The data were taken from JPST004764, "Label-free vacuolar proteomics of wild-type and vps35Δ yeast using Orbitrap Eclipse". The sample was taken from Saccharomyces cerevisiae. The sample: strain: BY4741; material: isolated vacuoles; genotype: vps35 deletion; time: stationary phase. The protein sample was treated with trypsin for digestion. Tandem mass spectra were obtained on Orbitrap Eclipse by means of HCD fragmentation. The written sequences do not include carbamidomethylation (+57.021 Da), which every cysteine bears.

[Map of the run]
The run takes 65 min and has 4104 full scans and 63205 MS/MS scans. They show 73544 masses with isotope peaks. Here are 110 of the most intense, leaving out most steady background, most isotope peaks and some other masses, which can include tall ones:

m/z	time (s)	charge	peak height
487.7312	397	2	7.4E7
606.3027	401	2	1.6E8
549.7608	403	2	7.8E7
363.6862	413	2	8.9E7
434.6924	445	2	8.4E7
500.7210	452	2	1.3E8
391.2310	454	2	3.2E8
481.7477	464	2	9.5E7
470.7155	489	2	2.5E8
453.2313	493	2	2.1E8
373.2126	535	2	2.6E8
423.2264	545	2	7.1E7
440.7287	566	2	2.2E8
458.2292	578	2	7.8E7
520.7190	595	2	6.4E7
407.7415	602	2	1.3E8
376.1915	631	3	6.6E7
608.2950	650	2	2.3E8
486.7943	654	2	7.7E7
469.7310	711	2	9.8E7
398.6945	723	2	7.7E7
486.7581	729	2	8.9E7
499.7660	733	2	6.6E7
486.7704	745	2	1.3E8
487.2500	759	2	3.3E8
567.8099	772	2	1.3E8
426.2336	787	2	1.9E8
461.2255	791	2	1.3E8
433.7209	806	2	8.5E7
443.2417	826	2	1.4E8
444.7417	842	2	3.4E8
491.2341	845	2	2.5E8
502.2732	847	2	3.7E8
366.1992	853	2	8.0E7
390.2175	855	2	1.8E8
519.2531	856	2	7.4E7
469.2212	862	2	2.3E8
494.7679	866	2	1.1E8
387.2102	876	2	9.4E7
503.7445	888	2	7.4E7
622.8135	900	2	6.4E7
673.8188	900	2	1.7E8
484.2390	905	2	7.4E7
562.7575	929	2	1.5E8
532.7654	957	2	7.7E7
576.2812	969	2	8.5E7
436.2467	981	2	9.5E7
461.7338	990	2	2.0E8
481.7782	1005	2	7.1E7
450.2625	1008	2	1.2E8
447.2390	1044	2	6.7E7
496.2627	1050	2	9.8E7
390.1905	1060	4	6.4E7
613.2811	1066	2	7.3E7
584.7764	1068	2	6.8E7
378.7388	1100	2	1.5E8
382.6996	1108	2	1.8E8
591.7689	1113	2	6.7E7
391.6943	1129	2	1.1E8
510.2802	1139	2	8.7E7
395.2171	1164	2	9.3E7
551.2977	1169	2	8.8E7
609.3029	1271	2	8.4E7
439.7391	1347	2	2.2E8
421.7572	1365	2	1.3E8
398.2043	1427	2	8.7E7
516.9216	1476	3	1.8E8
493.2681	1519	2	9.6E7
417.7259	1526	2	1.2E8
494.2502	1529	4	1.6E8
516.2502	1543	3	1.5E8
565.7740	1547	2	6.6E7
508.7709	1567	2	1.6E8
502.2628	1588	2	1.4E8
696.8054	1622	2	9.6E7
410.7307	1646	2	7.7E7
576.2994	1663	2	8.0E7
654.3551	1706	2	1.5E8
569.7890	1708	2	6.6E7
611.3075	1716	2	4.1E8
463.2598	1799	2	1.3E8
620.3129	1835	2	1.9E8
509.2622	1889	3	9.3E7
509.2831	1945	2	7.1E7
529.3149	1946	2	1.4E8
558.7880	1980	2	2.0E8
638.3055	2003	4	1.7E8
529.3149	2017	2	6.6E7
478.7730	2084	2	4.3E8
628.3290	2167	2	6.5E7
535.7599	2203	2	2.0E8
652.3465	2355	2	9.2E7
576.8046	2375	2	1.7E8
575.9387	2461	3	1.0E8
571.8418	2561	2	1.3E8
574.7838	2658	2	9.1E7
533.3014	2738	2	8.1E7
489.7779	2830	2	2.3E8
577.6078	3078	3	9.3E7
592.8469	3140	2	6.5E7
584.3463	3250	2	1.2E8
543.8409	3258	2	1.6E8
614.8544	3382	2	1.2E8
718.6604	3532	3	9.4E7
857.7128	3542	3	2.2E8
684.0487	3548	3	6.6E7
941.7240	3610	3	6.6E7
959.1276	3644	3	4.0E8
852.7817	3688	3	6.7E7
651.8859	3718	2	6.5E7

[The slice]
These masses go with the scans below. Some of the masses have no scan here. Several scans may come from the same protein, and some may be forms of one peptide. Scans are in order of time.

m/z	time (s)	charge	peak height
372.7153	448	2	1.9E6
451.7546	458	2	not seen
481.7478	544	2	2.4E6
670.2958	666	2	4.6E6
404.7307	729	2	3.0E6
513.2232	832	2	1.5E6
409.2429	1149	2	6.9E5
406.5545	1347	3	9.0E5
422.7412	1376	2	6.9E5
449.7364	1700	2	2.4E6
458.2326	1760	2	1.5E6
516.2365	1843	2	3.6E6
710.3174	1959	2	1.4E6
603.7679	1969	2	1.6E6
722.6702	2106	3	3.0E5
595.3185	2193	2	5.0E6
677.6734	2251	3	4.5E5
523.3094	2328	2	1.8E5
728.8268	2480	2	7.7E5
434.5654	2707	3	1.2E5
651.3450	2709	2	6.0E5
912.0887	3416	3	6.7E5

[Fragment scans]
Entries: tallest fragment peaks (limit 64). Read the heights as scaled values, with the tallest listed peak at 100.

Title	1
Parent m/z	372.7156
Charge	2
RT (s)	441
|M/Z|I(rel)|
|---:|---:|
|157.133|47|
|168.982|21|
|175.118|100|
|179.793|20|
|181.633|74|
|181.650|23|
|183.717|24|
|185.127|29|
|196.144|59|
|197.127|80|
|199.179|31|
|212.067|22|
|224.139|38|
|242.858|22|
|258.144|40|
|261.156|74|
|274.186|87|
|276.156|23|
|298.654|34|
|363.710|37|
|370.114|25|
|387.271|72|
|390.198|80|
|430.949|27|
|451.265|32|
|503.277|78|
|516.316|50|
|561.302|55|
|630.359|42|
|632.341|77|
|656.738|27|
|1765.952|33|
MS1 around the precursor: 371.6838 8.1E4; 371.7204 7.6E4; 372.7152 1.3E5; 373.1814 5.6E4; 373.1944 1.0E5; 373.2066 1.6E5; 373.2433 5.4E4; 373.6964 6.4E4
Fragment ions: no ion series assigned
Rank 1: unknown

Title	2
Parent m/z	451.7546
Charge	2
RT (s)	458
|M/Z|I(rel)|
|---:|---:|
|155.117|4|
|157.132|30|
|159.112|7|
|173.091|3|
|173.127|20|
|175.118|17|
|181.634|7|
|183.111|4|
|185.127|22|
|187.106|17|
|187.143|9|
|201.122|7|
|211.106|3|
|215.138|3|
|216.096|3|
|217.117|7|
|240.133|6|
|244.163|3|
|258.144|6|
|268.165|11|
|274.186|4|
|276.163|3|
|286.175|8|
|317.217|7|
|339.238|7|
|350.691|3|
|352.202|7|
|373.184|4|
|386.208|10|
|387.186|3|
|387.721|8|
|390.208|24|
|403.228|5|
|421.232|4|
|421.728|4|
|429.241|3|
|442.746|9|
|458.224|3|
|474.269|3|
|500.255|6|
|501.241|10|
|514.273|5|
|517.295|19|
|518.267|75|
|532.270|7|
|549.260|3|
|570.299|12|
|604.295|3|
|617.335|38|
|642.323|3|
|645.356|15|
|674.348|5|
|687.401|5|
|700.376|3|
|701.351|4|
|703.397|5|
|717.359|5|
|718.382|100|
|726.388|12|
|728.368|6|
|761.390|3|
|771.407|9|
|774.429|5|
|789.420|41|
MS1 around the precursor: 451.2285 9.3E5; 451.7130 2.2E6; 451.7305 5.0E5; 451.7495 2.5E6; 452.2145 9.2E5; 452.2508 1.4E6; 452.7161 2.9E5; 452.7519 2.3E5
Fragment ions:
| m/z | ion |
|---|---|
| 175.118 | y1 |
| 390.208 | y3 |
| 518.267 | y4 |
| 617.335 | y5 |
| 718.382 | y6 |
| 789.420 | y7 |
| 185.127 | b2 |
| 286.175 | b3 |
| 373.184 | y3-NH3 |
| 500.255 | y4-H2O |
| 501.241 | y4-NH3 |
| 700.376 | y6-H2O |
| 701.351 | y6-NH3 |
| 350.691 | y6-H2O 2+ |
| 771.407 | y7-H2O |
| 386.208 | y7-H2O 2+ |
| 268.165 | b3-H2O |
| 157.132 | a2 |
| 442.746 | parent-H2O 2+ |
| 173.091 | int. AT |
| 173.127 | int. TV-CO |
| 183.111 | int. TV-H2O |
| 201.122 | int. TV |
| 216.096 | int. QS |
Rank 1: LATVQSQR
Estimated confidence: secure, 99%

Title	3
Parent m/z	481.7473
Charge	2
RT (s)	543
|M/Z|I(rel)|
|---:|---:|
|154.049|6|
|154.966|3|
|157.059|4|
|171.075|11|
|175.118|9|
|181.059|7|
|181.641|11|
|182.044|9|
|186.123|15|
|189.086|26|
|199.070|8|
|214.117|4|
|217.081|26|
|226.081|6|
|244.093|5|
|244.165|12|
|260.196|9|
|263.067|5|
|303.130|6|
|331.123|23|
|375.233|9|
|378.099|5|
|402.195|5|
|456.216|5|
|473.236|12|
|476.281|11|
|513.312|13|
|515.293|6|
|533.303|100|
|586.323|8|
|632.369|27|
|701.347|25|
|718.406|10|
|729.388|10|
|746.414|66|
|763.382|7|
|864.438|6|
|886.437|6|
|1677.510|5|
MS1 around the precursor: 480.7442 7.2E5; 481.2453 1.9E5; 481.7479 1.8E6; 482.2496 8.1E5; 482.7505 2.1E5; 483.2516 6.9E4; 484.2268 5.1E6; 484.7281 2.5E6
Fragment ions:
| m/z | ion |
|---|---|
| 175.118 | y1 |
| 375.233 | y3 |
| 476.281 | y4 |
| 533.303 | y5 |
| 632.369 | y6 |
| 746.414 | y7 |
| 217.081 | b2 |
| 331.123 | b3 |
| 515.293 | y5-H2O |
| 729.388 | y7-NH3 |
| 199.070 | b2-H2O |
| 189.086 | a2 |
| 303.130 | a3 |
| 473.236 | parent-NH3 2+ |
| 186.123 | int. NV-CO |
| 214.117 | int. NV |
| 226.081 | int. EN-H2O |
| 244.093 | int. EN |
Rank 1: SENVGTVTR
Estimated confidence: secure, 99%

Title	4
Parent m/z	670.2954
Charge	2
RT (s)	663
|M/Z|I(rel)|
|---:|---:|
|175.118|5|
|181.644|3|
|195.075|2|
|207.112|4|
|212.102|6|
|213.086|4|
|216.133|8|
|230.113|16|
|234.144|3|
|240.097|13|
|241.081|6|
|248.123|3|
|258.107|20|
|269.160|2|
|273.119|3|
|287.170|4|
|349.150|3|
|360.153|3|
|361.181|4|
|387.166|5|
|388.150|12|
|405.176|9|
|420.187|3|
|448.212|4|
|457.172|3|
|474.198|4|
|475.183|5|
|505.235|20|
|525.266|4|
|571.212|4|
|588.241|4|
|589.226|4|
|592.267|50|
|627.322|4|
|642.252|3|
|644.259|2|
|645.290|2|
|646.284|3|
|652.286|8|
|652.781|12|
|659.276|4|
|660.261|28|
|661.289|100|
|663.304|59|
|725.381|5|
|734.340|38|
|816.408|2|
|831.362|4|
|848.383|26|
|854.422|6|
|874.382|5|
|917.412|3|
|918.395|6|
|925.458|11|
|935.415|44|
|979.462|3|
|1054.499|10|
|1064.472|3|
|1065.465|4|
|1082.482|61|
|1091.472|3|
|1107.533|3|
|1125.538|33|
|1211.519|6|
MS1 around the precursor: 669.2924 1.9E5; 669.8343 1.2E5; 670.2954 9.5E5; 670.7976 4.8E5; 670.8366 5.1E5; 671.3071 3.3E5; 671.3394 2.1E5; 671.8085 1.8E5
Fragment ions:
| m/z | ion |
|---|---|
| 175.118 | y1 |
| 361.181 | y3 |
| 448.212 | y4 |
| 505.235 | y5 |
| 592.267 | y6 |
| 663.304 | y7 |
| 734.340 | y8 |
| 848.383 | y9 |
| 935.415 | y10 |
| 1082.482 | y11 |
| 1211.519 | y12 |
| 258.107 | b2 |
| 405.176 | b3 |
| 645.290 | y7-H2O |
| 646.284 | y7-NH3 |
| 831.362 | y9-NH3 |
| 917.412 | y10-H2O |
| 918.395 | y10-NH3 |
| 1064.472 | y11-H2O |
| 1065.465 | y11-NH3 |
| 240.097 | b2-H2O |
| 241.081 | b2-NH3 |
| 387.166 | b3-H2O |
| 388.150 | b3-NH3 |
| 474.198 | b4-H2O |
| 475.183 | b4-NH3 |
| 588.241 | b5-H2O |
| 589.226 | b5-NH3 |
| 659.276 | b6-H2O |
| 660.261 | b6-NH3 |
| 230.113 | a2 |
| 661.289 | parent-H2O 2+ |
| 273.119 | int. SNA |
| 349.150 | int. FSN |
| 420.187 | int. FSNA |
Rank 1: QEFSNAASGSGER
Estimated confidence: secure, 99%
Likely interfering peptide: SKAEAESLYQSK/2 at m/z 670.84, with b2 216.133, y2 234.144, b3 287.170, y4 525.266, y6 725.381, b8 816.408, y7 854.422, y8 925.458, y9 1054.499, b10 1107.533, y10 1125.538

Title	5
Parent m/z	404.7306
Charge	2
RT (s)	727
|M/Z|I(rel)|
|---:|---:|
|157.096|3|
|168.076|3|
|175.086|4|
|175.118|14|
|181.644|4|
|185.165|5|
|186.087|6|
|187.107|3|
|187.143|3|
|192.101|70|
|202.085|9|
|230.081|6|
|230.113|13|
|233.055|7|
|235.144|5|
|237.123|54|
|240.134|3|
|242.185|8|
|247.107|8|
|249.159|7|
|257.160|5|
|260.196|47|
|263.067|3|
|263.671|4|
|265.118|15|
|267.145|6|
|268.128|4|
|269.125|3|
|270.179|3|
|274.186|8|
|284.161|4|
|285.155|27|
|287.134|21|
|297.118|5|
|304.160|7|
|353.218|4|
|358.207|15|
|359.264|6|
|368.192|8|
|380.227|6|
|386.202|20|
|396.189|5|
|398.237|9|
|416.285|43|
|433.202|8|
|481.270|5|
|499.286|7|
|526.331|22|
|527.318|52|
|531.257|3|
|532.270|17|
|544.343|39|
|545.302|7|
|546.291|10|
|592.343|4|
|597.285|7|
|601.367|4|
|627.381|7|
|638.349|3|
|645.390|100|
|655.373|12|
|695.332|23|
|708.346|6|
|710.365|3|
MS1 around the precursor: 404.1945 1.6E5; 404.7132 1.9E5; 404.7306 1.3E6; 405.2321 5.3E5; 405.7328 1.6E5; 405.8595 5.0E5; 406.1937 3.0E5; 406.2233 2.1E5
Fragment ions:
| m/z | ion |
|---|---|
| 260.196 | y2 |
| 359.264 | y3 |
| 416.285 | y4 |
| 544.343 | y5 |
| 645.390 | y6 |
| 265.118 | b2 |
| 242.185 | y2-H2O |
| 527.318 | y5-NH3 |
| 627.381 | y6-H2O |
| 247.107 | b2-H2O |
| 531.257 | b5-H2O |
| 237.123 | a2 |
| 157.096 | int. GV |
| 186.087 | int. QG |
| 230.113 | int. TQ |
| 269.125 | int. TQG-H2O |
| 270.179 | int. GVL |
| 285.155 | int. QGV |
| 287.134 | int. TQG |
| 386.202 | int. TQGV |
| 398.237 | int. QGVL |
Rank 1: YTQGVLK
Estimated confidence: secure, 99%

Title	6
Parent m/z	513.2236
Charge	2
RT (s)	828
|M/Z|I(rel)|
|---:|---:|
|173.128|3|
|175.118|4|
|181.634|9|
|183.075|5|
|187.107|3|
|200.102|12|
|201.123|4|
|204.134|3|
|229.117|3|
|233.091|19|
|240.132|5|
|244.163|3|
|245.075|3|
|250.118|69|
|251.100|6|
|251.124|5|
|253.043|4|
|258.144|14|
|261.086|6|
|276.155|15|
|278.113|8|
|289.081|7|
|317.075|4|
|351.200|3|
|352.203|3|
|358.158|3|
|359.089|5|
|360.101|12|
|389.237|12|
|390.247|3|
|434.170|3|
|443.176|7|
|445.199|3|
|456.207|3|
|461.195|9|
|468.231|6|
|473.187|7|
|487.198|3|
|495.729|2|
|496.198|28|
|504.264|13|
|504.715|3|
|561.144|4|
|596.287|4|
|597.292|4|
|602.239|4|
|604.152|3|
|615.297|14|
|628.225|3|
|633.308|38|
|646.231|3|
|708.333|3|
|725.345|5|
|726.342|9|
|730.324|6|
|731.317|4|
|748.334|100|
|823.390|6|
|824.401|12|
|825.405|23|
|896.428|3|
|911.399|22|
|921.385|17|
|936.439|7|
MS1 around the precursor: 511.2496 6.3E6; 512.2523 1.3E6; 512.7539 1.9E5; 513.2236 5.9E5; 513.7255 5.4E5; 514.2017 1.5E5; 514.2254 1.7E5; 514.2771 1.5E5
Fragment ions:
| m/z | ion |
|---|---|
| 276.155 | y2 |
| 389.237 | y3 |
| 504.264 | y4 |
| 633.308 | y5 |
| 748.334 | y6 |
| 911.399 | y7 |
| 278.113 | b2 |
| 258.144 | y2-H2O |
| 615.297 | y5-H2O |
| 730.324 | y6-H2O |
| 261.086 | b2-NH3 |
| 250.118 | a2 |
| 504.715 | parent-NH3 2+ |
| 201.123 | int. DI-CO |
| 229.117 | int. DI |
| 245.075 | int. DE |
| 358.158 | int. EDI |
| 360.101 | int. DED |
| 473.187 | int. DEDI |
Rank 1: NYDEDIEK
Estimated confidence: secure, 99%

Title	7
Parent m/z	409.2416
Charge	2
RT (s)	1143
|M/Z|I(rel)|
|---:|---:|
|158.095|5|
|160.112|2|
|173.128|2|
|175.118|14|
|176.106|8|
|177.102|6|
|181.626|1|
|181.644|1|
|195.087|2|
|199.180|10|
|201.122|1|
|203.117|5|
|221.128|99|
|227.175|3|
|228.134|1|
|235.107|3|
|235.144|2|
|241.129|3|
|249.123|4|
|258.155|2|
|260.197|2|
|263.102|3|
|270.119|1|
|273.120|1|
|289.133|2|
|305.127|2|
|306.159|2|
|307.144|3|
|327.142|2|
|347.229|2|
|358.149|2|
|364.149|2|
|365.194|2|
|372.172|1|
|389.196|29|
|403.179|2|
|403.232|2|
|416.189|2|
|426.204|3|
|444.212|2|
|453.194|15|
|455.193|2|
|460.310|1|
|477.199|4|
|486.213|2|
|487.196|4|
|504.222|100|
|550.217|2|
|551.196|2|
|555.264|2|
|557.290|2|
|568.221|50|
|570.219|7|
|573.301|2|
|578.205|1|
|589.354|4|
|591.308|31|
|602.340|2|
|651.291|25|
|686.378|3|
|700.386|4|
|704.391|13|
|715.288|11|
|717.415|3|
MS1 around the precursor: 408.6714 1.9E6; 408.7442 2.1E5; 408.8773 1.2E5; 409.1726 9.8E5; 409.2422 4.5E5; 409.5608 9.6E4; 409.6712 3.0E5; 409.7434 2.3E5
Fragment ions:
| m/z | ion |
|---|---|
| 175.118 | y1 |
| 403.232 | y3 |
| 591.308 | y5 |
| 704.391 | y6 |
| 227.175 | b2 |
| 273.120 | y2-NH3 |
| 573.301 | y5-H2O |
| 686.378 | y6-H2O |
| 199.180 | a2 |
Rank 1: ILSTLDR
Estimated confidence: favoured, 80%
Also possible: something else [outside chance, 20%]

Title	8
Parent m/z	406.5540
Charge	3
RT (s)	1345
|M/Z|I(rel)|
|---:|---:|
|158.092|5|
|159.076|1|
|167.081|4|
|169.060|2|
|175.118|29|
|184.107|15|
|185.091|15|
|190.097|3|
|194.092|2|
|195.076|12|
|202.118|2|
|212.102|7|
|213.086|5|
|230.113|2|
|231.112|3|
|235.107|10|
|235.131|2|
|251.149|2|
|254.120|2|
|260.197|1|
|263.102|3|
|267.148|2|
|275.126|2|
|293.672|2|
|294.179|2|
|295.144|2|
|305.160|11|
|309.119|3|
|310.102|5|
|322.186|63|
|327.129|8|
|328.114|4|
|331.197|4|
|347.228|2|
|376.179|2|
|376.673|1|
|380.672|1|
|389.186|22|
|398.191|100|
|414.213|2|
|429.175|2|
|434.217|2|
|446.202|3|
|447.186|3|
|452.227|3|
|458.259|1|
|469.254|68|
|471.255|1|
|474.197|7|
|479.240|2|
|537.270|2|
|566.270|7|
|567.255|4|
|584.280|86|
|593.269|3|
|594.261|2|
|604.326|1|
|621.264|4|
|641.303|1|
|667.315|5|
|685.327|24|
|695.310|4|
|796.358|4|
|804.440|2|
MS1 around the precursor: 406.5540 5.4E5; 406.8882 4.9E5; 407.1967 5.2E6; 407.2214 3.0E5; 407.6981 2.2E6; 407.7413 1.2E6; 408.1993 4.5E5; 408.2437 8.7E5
Fragment ions:
| m/z | ion |
|---|---|
| 260.197 | y2 |
| 347.228 | y3 |
| 604.326 | y5 |
| 804.440 | y7 |
| 471.255 | y8 2+ |
| 414.213 | b3 |
| 458.259 | y4-NH3 |
Rank 1: YLHSLEQSLK
Estimated confidence: uncertain, 60%
Also possible: something else [uncertain, 40%]

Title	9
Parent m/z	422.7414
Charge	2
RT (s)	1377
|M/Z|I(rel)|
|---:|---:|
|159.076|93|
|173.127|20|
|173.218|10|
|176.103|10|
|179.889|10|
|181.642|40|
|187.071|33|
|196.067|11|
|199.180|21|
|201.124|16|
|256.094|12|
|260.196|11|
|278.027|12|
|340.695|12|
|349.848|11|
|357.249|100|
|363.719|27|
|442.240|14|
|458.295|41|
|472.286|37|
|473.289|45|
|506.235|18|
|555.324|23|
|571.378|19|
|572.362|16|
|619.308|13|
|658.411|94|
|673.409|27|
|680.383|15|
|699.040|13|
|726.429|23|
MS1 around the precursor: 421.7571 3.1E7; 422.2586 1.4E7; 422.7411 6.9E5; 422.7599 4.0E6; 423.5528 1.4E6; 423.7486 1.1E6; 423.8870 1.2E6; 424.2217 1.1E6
Fragment ions:
| m/z | ion |
|---|---|
| 260.196 | y2 |
| 357.249 | y3 |
| 458.295 | y4 |
| 571.378 | y5 |
| 658.411 | y6 |
| 187.071 | b2 |
| 256.094 | b3-H2O |
| 159.076 | a2 |
| 173.127 | int. SL-CO |
| 201.124 | int. SL |
Rank 1: DASLTPLK
Estimated confidence: secure, 99%

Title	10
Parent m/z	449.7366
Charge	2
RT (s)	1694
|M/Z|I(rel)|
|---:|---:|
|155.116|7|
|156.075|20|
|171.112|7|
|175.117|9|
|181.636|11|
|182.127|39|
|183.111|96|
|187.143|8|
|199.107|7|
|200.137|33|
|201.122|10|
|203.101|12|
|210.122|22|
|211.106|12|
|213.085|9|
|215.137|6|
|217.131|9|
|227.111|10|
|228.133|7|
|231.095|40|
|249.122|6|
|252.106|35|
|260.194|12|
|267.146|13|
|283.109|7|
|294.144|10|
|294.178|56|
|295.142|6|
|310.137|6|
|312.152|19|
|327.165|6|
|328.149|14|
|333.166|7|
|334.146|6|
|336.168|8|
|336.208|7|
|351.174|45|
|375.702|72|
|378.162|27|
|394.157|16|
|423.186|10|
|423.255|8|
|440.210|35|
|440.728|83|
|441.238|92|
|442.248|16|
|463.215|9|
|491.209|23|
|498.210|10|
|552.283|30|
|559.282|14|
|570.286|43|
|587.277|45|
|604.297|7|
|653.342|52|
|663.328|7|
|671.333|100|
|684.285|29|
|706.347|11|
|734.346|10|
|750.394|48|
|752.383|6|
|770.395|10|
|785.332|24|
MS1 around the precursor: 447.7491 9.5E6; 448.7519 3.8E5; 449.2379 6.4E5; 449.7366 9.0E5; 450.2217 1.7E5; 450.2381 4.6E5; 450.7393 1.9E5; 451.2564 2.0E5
Fragment ions:
| m/z | ion |
|---|---|
| 294.178 | y2 |
| 441.238 | y3 |
| 570.286 | y4 |
| 671.333 | y5 |
| 336.168 | y5 2+ |
| 770.395 | y6 |
| 228.133 | b2 |
| 552.283 | y4-H2O |
| 327.165 | y5-H2O 2+ |
| 752.383 | y6-H2O |
| 210.122 | b2-H2O |
| 211.106 | b2-NH3 |
| 312.152 | b3-NH3 |
| 440.210 | b4-H2O |
| 587.277 | b5-H2O |
| 734.346 | b6-H2O |
| 200.137 | a2 |
| 440.728 | parent-H2O 2+ |
| 378.162 | int. TEF |
Rank 1: QVTEFFK
Estimated confidence: probable, 90%

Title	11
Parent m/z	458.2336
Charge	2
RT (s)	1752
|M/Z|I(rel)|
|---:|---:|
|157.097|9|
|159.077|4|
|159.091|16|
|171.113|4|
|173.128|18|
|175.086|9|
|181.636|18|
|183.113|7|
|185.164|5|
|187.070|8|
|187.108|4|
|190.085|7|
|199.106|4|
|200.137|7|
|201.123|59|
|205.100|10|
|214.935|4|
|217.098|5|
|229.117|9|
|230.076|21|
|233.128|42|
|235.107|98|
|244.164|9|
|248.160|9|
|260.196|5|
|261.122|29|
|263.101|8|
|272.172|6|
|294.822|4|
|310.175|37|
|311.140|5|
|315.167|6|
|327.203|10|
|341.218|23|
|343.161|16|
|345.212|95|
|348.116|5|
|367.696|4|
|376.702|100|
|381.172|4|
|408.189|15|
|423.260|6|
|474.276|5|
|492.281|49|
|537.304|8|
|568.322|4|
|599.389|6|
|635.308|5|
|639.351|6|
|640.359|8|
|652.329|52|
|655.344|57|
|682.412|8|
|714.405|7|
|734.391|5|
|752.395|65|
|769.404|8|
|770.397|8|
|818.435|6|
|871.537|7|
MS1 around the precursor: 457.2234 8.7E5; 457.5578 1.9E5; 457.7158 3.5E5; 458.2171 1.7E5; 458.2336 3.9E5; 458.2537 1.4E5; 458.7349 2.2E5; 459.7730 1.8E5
Fragment ions:
| m/z | ion |
|---|---|
| 248.160 | y2 |
| 345.212 | y3 |
| 492.281 | y4 |
| 655.344 | y5 |
| 752.395 | y6 |
| 376.702 | y6 2+ |
| 261.122 | b2 |
| 327.203 | y3-H2O |
| 734.391 | y6-H2O |
| 367.696 | y6-H2O 2+ |
| 233.128 | a2 |
| 171.113 | int. PT-CO |
| 199.106 | int. PT |
| 311.140 | int. YF |
| 408.189 | int. PYF |
Rank 1: YPYFPTK
Estimated confidence: secure, 99%

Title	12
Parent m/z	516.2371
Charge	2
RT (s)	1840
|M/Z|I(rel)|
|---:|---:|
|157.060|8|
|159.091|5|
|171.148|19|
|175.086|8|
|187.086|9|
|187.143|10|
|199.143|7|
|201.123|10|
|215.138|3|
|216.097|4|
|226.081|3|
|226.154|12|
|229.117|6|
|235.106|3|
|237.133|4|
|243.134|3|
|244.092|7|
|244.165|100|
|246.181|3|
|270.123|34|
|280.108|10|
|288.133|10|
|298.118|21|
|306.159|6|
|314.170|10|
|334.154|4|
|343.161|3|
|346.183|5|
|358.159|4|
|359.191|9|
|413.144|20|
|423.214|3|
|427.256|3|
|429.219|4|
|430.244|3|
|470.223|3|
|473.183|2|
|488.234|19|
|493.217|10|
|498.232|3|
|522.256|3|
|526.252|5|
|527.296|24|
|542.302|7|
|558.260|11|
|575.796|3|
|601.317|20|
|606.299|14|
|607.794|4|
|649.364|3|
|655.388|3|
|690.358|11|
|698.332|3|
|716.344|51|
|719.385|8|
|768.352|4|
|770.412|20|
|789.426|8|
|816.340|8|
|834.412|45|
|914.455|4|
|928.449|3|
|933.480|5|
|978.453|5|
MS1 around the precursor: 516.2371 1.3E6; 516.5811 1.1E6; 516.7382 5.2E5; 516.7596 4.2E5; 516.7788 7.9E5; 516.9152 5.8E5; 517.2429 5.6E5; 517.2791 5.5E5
Fragment ions:
| m/z | ion |
|---|---|
| 244.165 | y2 |
| 359.191 | y3 |
| 488.234 | y4 |
| 601.317 | y5 |
| 716.344 | y6 |
| 226.154 | y2-H2O |
| 470.223 | y4-H2O |
| 698.332 | y6-H2O |
| 298.118 | b2-H2O |
| 413.144 | b3-H2O |
| 288.133 | a2 |
| 358.159 | int. DLE |
| 473.183 | int. DLED |
| 159.091 | W immonium |
Rank 1: EWDLEDPK
Estimated confidence: secure, 99%
Likely interfering peptide: VVDLLM[+15.9949]GGGR/2 at m/z 516.78, with b2 199.143, b3 314.170, y4 346.183, b4 427.256, y5 493.217, y6 606.299, y7 719.385, y8 834.412, y9 933.480

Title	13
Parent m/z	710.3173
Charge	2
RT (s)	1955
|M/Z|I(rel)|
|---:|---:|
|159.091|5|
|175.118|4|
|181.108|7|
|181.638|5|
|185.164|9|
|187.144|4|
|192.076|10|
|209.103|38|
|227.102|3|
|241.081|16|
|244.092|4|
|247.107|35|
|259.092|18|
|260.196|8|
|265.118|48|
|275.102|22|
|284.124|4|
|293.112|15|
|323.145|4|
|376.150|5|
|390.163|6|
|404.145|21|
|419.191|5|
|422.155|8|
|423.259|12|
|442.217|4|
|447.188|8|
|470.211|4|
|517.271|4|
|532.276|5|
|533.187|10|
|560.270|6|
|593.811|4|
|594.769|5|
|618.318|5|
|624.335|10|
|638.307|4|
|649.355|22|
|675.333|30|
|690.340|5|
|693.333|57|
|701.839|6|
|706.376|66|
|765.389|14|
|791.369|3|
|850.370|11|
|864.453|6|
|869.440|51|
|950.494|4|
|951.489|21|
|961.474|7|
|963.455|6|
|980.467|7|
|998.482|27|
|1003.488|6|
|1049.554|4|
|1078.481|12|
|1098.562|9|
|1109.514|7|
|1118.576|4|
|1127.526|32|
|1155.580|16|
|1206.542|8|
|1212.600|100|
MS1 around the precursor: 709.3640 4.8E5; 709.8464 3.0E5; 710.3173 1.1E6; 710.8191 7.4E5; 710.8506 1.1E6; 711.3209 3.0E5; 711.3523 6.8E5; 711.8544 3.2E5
Fragment ions:
| m/z | ion |
|---|---|
| 260.196 | y2 |
| 423.259 | y3 |
| 649.355 | y5 |
| 706.376 | y6 |
| 869.440 | y7 |
| 998.482 | y8 |
| 1127.526 | y9 |
| 293.112 | b2 |
| 422.155 | b3 |
| 980.467 | y8-H2O |
| 1109.514 | y9-H2O |
| 275.102 | b2-H2O |
| 404.145 | b3-H2O |
| 533.187 | b4-H2O |
| 265.118 | a2 |
| 284.124 | int. GPE |
| 390.163 | int. PEY |
| 447.188 | int. EYGP |
Rank 1: EYEEYGPEYIK
Estimated confidence: secure, 99%

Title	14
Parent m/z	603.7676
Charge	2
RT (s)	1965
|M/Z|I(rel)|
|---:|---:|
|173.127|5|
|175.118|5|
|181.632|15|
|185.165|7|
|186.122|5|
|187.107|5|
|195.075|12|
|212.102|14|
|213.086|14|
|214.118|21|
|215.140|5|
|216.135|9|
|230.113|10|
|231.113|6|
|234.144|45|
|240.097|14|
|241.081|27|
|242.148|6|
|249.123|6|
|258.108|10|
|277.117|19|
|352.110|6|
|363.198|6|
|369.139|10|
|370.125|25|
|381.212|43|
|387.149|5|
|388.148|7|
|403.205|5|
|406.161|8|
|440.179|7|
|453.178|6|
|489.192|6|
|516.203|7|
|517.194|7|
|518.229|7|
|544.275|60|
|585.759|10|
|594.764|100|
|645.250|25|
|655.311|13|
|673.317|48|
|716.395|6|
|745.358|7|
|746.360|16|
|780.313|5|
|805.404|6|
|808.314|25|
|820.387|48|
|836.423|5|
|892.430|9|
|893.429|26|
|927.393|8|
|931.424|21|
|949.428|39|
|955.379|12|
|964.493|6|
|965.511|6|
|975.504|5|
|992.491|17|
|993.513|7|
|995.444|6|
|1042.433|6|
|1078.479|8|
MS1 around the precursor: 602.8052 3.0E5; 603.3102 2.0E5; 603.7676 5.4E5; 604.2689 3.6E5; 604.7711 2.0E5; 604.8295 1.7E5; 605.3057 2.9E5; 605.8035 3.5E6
Fragment ions:
| m/z | ion |
|---|---|
| 234.144 | y2 |
| 381.212 | y3 |
| 544.275 | y4 |
| 673.317 | y5 |
| 820.387 | y6 |
| 949.428 | y7 |
| 1078.479 | y8 |
| 258.108 | b2 |
| 387.149 | b3 |
| 216.135 | y2-H2O |
| 363.198 | y3-H2O |
| 655.311 | y5-H2O |
| 931.424 | y7-H2O |
| 240.097 | b2-H2O |
| 241.081 | b2-NH3 |
| 369.139 | b3-H2O |
| 370.125 | b3-NH3 |
| 516.203 | b4-H2O |
| 517.194 | b4-NH3 |
| 645.250 | b5-H2O |
| 808.314 | b6-H2O |
| 955.379 | b7-H2O |
| 230.113 | a2 |
| 594.764 | parent-H2O 2+ |
| 249.123 | int. EF-CO |
| 277.117 | int. EF |
| 388.148 | int. EEF-H2O |
| 406.161 | int. EEF |
| 440.179 | int. FEY |
Rank 1: QEEFEYFSK
Estimated confidence: secure, 99%

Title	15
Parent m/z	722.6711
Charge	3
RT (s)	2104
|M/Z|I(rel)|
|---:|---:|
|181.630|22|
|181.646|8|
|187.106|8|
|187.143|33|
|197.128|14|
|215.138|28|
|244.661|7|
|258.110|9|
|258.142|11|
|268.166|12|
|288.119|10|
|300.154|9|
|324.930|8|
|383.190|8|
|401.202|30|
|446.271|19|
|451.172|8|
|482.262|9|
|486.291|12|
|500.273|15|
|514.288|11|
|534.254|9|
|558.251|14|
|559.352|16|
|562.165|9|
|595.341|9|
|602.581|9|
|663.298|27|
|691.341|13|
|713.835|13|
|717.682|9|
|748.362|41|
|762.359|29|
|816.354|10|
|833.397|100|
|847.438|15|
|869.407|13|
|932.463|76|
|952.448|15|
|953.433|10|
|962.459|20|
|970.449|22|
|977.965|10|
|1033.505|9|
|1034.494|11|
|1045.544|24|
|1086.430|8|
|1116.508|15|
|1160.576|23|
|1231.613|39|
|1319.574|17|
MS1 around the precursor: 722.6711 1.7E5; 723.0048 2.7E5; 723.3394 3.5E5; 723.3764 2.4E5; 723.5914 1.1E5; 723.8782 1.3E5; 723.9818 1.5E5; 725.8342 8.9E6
Fragment ions:
| m/z | ion |
|---|---|
| 691.341 | y6 |
| 748.362 | y7 |
| 847.438 | y8 |
| 962.459 | y9 |
| 1033.505 | y10 |
| 558.251 | b5 |
| 869.407 | b8 |
| 970.449 | b9 |
| 1319.574 | b12 |
| 258.142 | y2-NH3 |
| 952.448 | b9-H2O |
| 953.433 | b9-NH3 |
Rank 1: GENEKPDVTYADVGGLDMQK
Estimated confidence: probable, 90%

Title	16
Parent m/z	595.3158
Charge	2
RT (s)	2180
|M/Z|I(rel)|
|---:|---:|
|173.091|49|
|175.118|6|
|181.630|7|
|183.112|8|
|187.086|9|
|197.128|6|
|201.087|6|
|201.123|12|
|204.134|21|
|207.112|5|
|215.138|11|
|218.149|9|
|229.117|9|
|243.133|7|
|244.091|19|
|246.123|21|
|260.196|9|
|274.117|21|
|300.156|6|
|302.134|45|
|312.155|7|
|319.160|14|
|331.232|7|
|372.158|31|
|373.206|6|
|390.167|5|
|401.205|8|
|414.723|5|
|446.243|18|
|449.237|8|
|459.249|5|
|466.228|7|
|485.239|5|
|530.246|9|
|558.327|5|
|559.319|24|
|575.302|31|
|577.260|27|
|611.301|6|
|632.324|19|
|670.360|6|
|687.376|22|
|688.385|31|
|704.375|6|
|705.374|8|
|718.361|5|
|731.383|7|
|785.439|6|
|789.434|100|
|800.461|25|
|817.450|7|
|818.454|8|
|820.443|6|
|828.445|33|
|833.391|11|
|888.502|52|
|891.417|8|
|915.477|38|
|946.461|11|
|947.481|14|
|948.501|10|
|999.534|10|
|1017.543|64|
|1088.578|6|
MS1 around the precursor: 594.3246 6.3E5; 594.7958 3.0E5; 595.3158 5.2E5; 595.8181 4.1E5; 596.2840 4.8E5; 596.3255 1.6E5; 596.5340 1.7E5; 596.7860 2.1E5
Fragment ions:
| m/z | ion |
|---|---|
| 175.118 | y1 |
| 559.319 | y5 |
| 687.376 | y6 |
| 800.461 | y7 |
| 243.133 | b2 |
| 390.167 | b3 |
| 372.158 | b3-H2O |
| 485.239 | b4-H2O |
| 215.138 | a2 |
Rank 1: ELM[+15.9949]LQLAAER
Estimated confidence: secure, 99%

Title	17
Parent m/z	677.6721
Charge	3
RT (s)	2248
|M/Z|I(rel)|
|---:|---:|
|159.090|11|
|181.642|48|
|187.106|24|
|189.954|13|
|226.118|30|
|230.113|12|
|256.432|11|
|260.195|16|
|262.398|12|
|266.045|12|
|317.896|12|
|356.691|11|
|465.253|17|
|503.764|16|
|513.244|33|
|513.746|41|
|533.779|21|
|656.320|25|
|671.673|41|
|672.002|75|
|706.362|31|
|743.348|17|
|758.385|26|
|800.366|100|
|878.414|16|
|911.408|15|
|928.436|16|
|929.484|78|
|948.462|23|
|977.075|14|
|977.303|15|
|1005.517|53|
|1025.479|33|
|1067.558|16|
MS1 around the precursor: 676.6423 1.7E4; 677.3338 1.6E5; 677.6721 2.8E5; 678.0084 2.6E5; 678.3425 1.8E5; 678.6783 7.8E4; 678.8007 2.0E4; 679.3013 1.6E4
Fragment ions: no ion series assigned
Rank 1: no confident match

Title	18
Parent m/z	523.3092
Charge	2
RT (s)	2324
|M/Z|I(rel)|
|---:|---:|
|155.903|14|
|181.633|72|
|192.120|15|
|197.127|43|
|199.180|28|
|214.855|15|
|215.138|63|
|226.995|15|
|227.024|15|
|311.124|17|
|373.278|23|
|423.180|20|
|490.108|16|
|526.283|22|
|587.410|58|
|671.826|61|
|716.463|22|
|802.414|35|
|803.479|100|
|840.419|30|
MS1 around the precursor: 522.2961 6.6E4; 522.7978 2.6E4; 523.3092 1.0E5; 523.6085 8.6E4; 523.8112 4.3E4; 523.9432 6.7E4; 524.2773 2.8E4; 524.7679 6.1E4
Fragment ions:
| m/z | ion |
|---|---|
| 373.278 | y3 |
| 587.410 | y5 |
| 716.463 | y6 |
| 803.479 | y7 |
| 215.138 | a2 |
Rank 1: ELSETILLK
Estimated confidence: secure, 99%

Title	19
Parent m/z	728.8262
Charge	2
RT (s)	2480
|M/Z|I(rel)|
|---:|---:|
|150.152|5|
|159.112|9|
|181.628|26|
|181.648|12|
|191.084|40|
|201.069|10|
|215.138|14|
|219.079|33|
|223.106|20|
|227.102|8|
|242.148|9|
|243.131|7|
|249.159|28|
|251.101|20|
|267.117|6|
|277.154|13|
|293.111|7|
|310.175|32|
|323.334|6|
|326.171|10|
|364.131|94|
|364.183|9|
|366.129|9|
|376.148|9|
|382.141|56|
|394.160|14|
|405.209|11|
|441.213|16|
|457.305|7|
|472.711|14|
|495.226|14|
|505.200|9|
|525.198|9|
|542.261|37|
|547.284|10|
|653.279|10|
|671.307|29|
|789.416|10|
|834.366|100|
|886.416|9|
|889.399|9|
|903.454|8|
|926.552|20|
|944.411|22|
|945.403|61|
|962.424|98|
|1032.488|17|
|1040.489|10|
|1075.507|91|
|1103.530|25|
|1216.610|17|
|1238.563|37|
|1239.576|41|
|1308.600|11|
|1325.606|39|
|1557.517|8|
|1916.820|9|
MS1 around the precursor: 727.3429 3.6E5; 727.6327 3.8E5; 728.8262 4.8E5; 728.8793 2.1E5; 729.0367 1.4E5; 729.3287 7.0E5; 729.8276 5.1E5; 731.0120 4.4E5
Fragment ions:
| m/z | ion |
|---|---|
| 310.175 | y2 |
| 441.213 | y3 |
| 542.261 | y4 |
| 671.307 | y5 |
| 834.366 | y6 |
| 962.424 | y7 |
| 1075.507 | y8 |
| 1238.563 | y9 |
| 1325.606 | y10 |
| 219.079 | b2 |
| 382.141 | b3 |
| 495.226 | b4 |
| 944.411 | y7-H2O |
| 945.403 | y7-NH3 |
| 472.711 | y7-H2O 2+ |
| 201.069 | b2-H2O |
| 364.131 | b3-H2O |
| 191.084 | a2 |
| 223.106 | int. SY-CO |
| 242.148 | int. LQ |
| 249.159 | int. YL-CO |
| 251.101 | int. SY |
| 277.154 | int. YL |
| 293.111 | int. YE |
| 364.183 | int. SYL |
| 376.148 | int. YET-H2O |
| 394.160 | int. YET |
| 405.209 | int. YLQ |
| 525.198 | int. YETM |
| 1239.576 | y9 isotope |
Rank 1: MSYLQYETMYK
Estimated confidence: secure, 99%

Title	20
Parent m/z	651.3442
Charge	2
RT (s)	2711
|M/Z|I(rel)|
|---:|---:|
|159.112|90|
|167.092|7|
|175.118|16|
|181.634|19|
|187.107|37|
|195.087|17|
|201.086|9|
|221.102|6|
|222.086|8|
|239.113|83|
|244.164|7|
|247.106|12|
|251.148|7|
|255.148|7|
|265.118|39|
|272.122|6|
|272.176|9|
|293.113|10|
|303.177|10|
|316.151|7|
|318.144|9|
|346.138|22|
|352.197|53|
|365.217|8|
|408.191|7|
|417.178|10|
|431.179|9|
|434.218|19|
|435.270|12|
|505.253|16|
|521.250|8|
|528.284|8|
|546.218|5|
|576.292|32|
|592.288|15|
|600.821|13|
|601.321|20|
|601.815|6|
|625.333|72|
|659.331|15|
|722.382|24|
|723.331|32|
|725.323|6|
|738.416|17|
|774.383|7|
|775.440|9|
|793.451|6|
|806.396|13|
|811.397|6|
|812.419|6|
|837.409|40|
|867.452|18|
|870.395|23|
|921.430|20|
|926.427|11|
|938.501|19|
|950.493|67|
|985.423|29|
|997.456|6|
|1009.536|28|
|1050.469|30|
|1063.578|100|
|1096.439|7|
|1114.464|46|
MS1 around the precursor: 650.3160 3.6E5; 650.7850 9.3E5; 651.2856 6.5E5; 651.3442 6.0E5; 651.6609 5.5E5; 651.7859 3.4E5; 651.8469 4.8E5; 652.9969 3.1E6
Fragment ions:
| m/z | ion |
|---|---|
| 175.118 | y1 |
| 435.270 | y3 |
| 722.382 | y6 |
| 837.409 | y7 |
| 950.493 | y8 |
| 1063.578 | y9 |
| 600.821 | y10 2+ |
| 239.113 | b2 |
| 352.197 | b3 |
| 221.102 | b2-H2O |
| 601.321 | y10 2+ isotope |
Rank 1: THLLDATDIFR
Estimated confidence: secure, 99%

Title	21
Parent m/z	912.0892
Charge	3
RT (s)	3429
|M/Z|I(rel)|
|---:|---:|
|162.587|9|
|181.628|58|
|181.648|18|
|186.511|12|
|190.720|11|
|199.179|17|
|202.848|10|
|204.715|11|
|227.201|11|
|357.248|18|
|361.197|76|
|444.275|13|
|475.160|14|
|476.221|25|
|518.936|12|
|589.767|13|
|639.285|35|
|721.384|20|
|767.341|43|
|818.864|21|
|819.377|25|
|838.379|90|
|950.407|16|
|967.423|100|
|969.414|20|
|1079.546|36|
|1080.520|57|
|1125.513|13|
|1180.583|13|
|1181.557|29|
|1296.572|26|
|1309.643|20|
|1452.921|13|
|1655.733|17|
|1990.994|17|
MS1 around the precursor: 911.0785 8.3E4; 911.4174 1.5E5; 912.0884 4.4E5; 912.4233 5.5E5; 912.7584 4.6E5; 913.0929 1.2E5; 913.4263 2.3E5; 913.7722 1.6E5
Fragment ions:
| m/z | ion |
|---|---|
| 361.197 | y2 |
| 476.221 | y3 |
| 639.285 | y4 |
| 767.341 | y5 |
| 838.379 | y6 |
| 967.423 | y7 |
| 1080.520 | y8 |
| 1181.557 | y9 |
| 1296.572 | y10 |
| 1655.733 | y13 |
| 721.384 | b6 |
| 1079.546 | b9 |
| 1180.583 | b10 |
| 1309.643 | b11 |
| 950.407 | y7-NH3 |
| 818.864 | b14-H2O 2+ |
| 819.377 | b14-NH3 2+ |
| 199.179 | a2 |
Rank 1: LLLEHDPNFTEEDTLEAQYDWR
Estimated confidence: secure, 99%

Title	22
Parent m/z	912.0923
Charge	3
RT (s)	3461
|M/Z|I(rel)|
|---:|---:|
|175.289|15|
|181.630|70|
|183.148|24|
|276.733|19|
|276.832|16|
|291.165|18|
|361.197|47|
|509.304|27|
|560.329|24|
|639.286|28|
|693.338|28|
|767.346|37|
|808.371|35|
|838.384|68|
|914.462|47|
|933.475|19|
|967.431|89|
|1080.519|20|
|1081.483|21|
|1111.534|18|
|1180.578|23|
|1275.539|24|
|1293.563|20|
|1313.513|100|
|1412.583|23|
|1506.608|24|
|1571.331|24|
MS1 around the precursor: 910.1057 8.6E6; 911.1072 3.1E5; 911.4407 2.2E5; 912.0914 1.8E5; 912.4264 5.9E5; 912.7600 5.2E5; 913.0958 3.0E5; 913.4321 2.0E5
The same precursor as scan 21. Shared peaks include that scan's b10, y2, y4, y5, y6, y7 and y8.
Fragment ions:
| m/z | ion |
|---|---|
| 361.197 | y2 |
| 639.286 | y4 |
| 767.346 | y5 |
| 838.384 | y6 |
| 967.431 | y7 |
| 1080.519 | y8 |
| 1180.578 | b10 |
| 914.462 | b8-H2O |
Rank 1: LLLEHDPNFTEEDTLEAQYDWR
Estimated confidence: probable, 90%
Likely interfering peptide: VTGDAPLPYPIAQVGDDSMDSSDLGSK/3 at m/z 912.43, with y3 291.165, y7 693.338, y8 808.371, y13 1313.513, y14 1412.583

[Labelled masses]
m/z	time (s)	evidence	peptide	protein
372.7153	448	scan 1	not assigned	-
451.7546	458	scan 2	LATVQSQR	ARP5
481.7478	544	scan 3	SENVGTVTR	CKB2
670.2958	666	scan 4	QEFSNAASGSGER	ALE1
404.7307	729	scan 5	YTQGVLK	TAF9
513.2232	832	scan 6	NYDEDIEK	ARP5
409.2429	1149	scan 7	ILSTLDR (uncertain)	RPT3, if the peptide is right
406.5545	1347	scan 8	YLHSLEQSLK (uncertain)	ARP5, if the peptide is right
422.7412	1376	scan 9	DASLTPLK	ARP5
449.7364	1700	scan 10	QVTEFFK	ALE1
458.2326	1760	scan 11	YPYFPTK	ARP5
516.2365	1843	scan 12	EWDLEDPK	TAF9
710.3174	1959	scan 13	EYEEYGPEYIK	ARP5
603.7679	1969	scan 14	QEEFEYFSK	ARP5
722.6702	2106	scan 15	GENEKPDVTYADVGGLDMQK	RPT3
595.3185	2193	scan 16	ELM[+15.9949]LQLAAER	TAF9
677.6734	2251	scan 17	not assigned	-
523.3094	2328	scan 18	ELSETILLK	ARP5
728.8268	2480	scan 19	MSYLQYETMYK	ARP5
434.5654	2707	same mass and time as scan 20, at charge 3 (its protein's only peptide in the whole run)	THLLDATDIFR	ERV15 (rests on one peptide)
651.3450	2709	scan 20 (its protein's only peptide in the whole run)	THLLDATDIFR	ERV15 (rests on one peptide)
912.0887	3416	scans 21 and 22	LLLEHDPNFTEEDTLEAQYDWR	ARP5

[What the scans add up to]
- Scans 2, 6, 9, 11, 13, 14, 18, 19, 21 and 22: 9 peptides of Actin-related protein 5 (ARP5, P53946). These scans cover residues 5-12, 140-147, 231-248, 256-263, 324-332, 566-587, 640-648 and 733-743 of its 755 residues. Scan 8 may belong here too.
- Scans 4 and 10: 2 peptides of Lysophospholipid acyltransferase (ALE1, Q08548). These scans cover residues 484-490 and 588-600 of its 619 residues.
- Scans 5, 12 and 16: 3 peptides of SAGA complex/transcription factor TFIID complex subunit TAF9 (TAF9, Q05027). These scans cover residues 63-69, 112-121 and 148-155 of its 157 residues.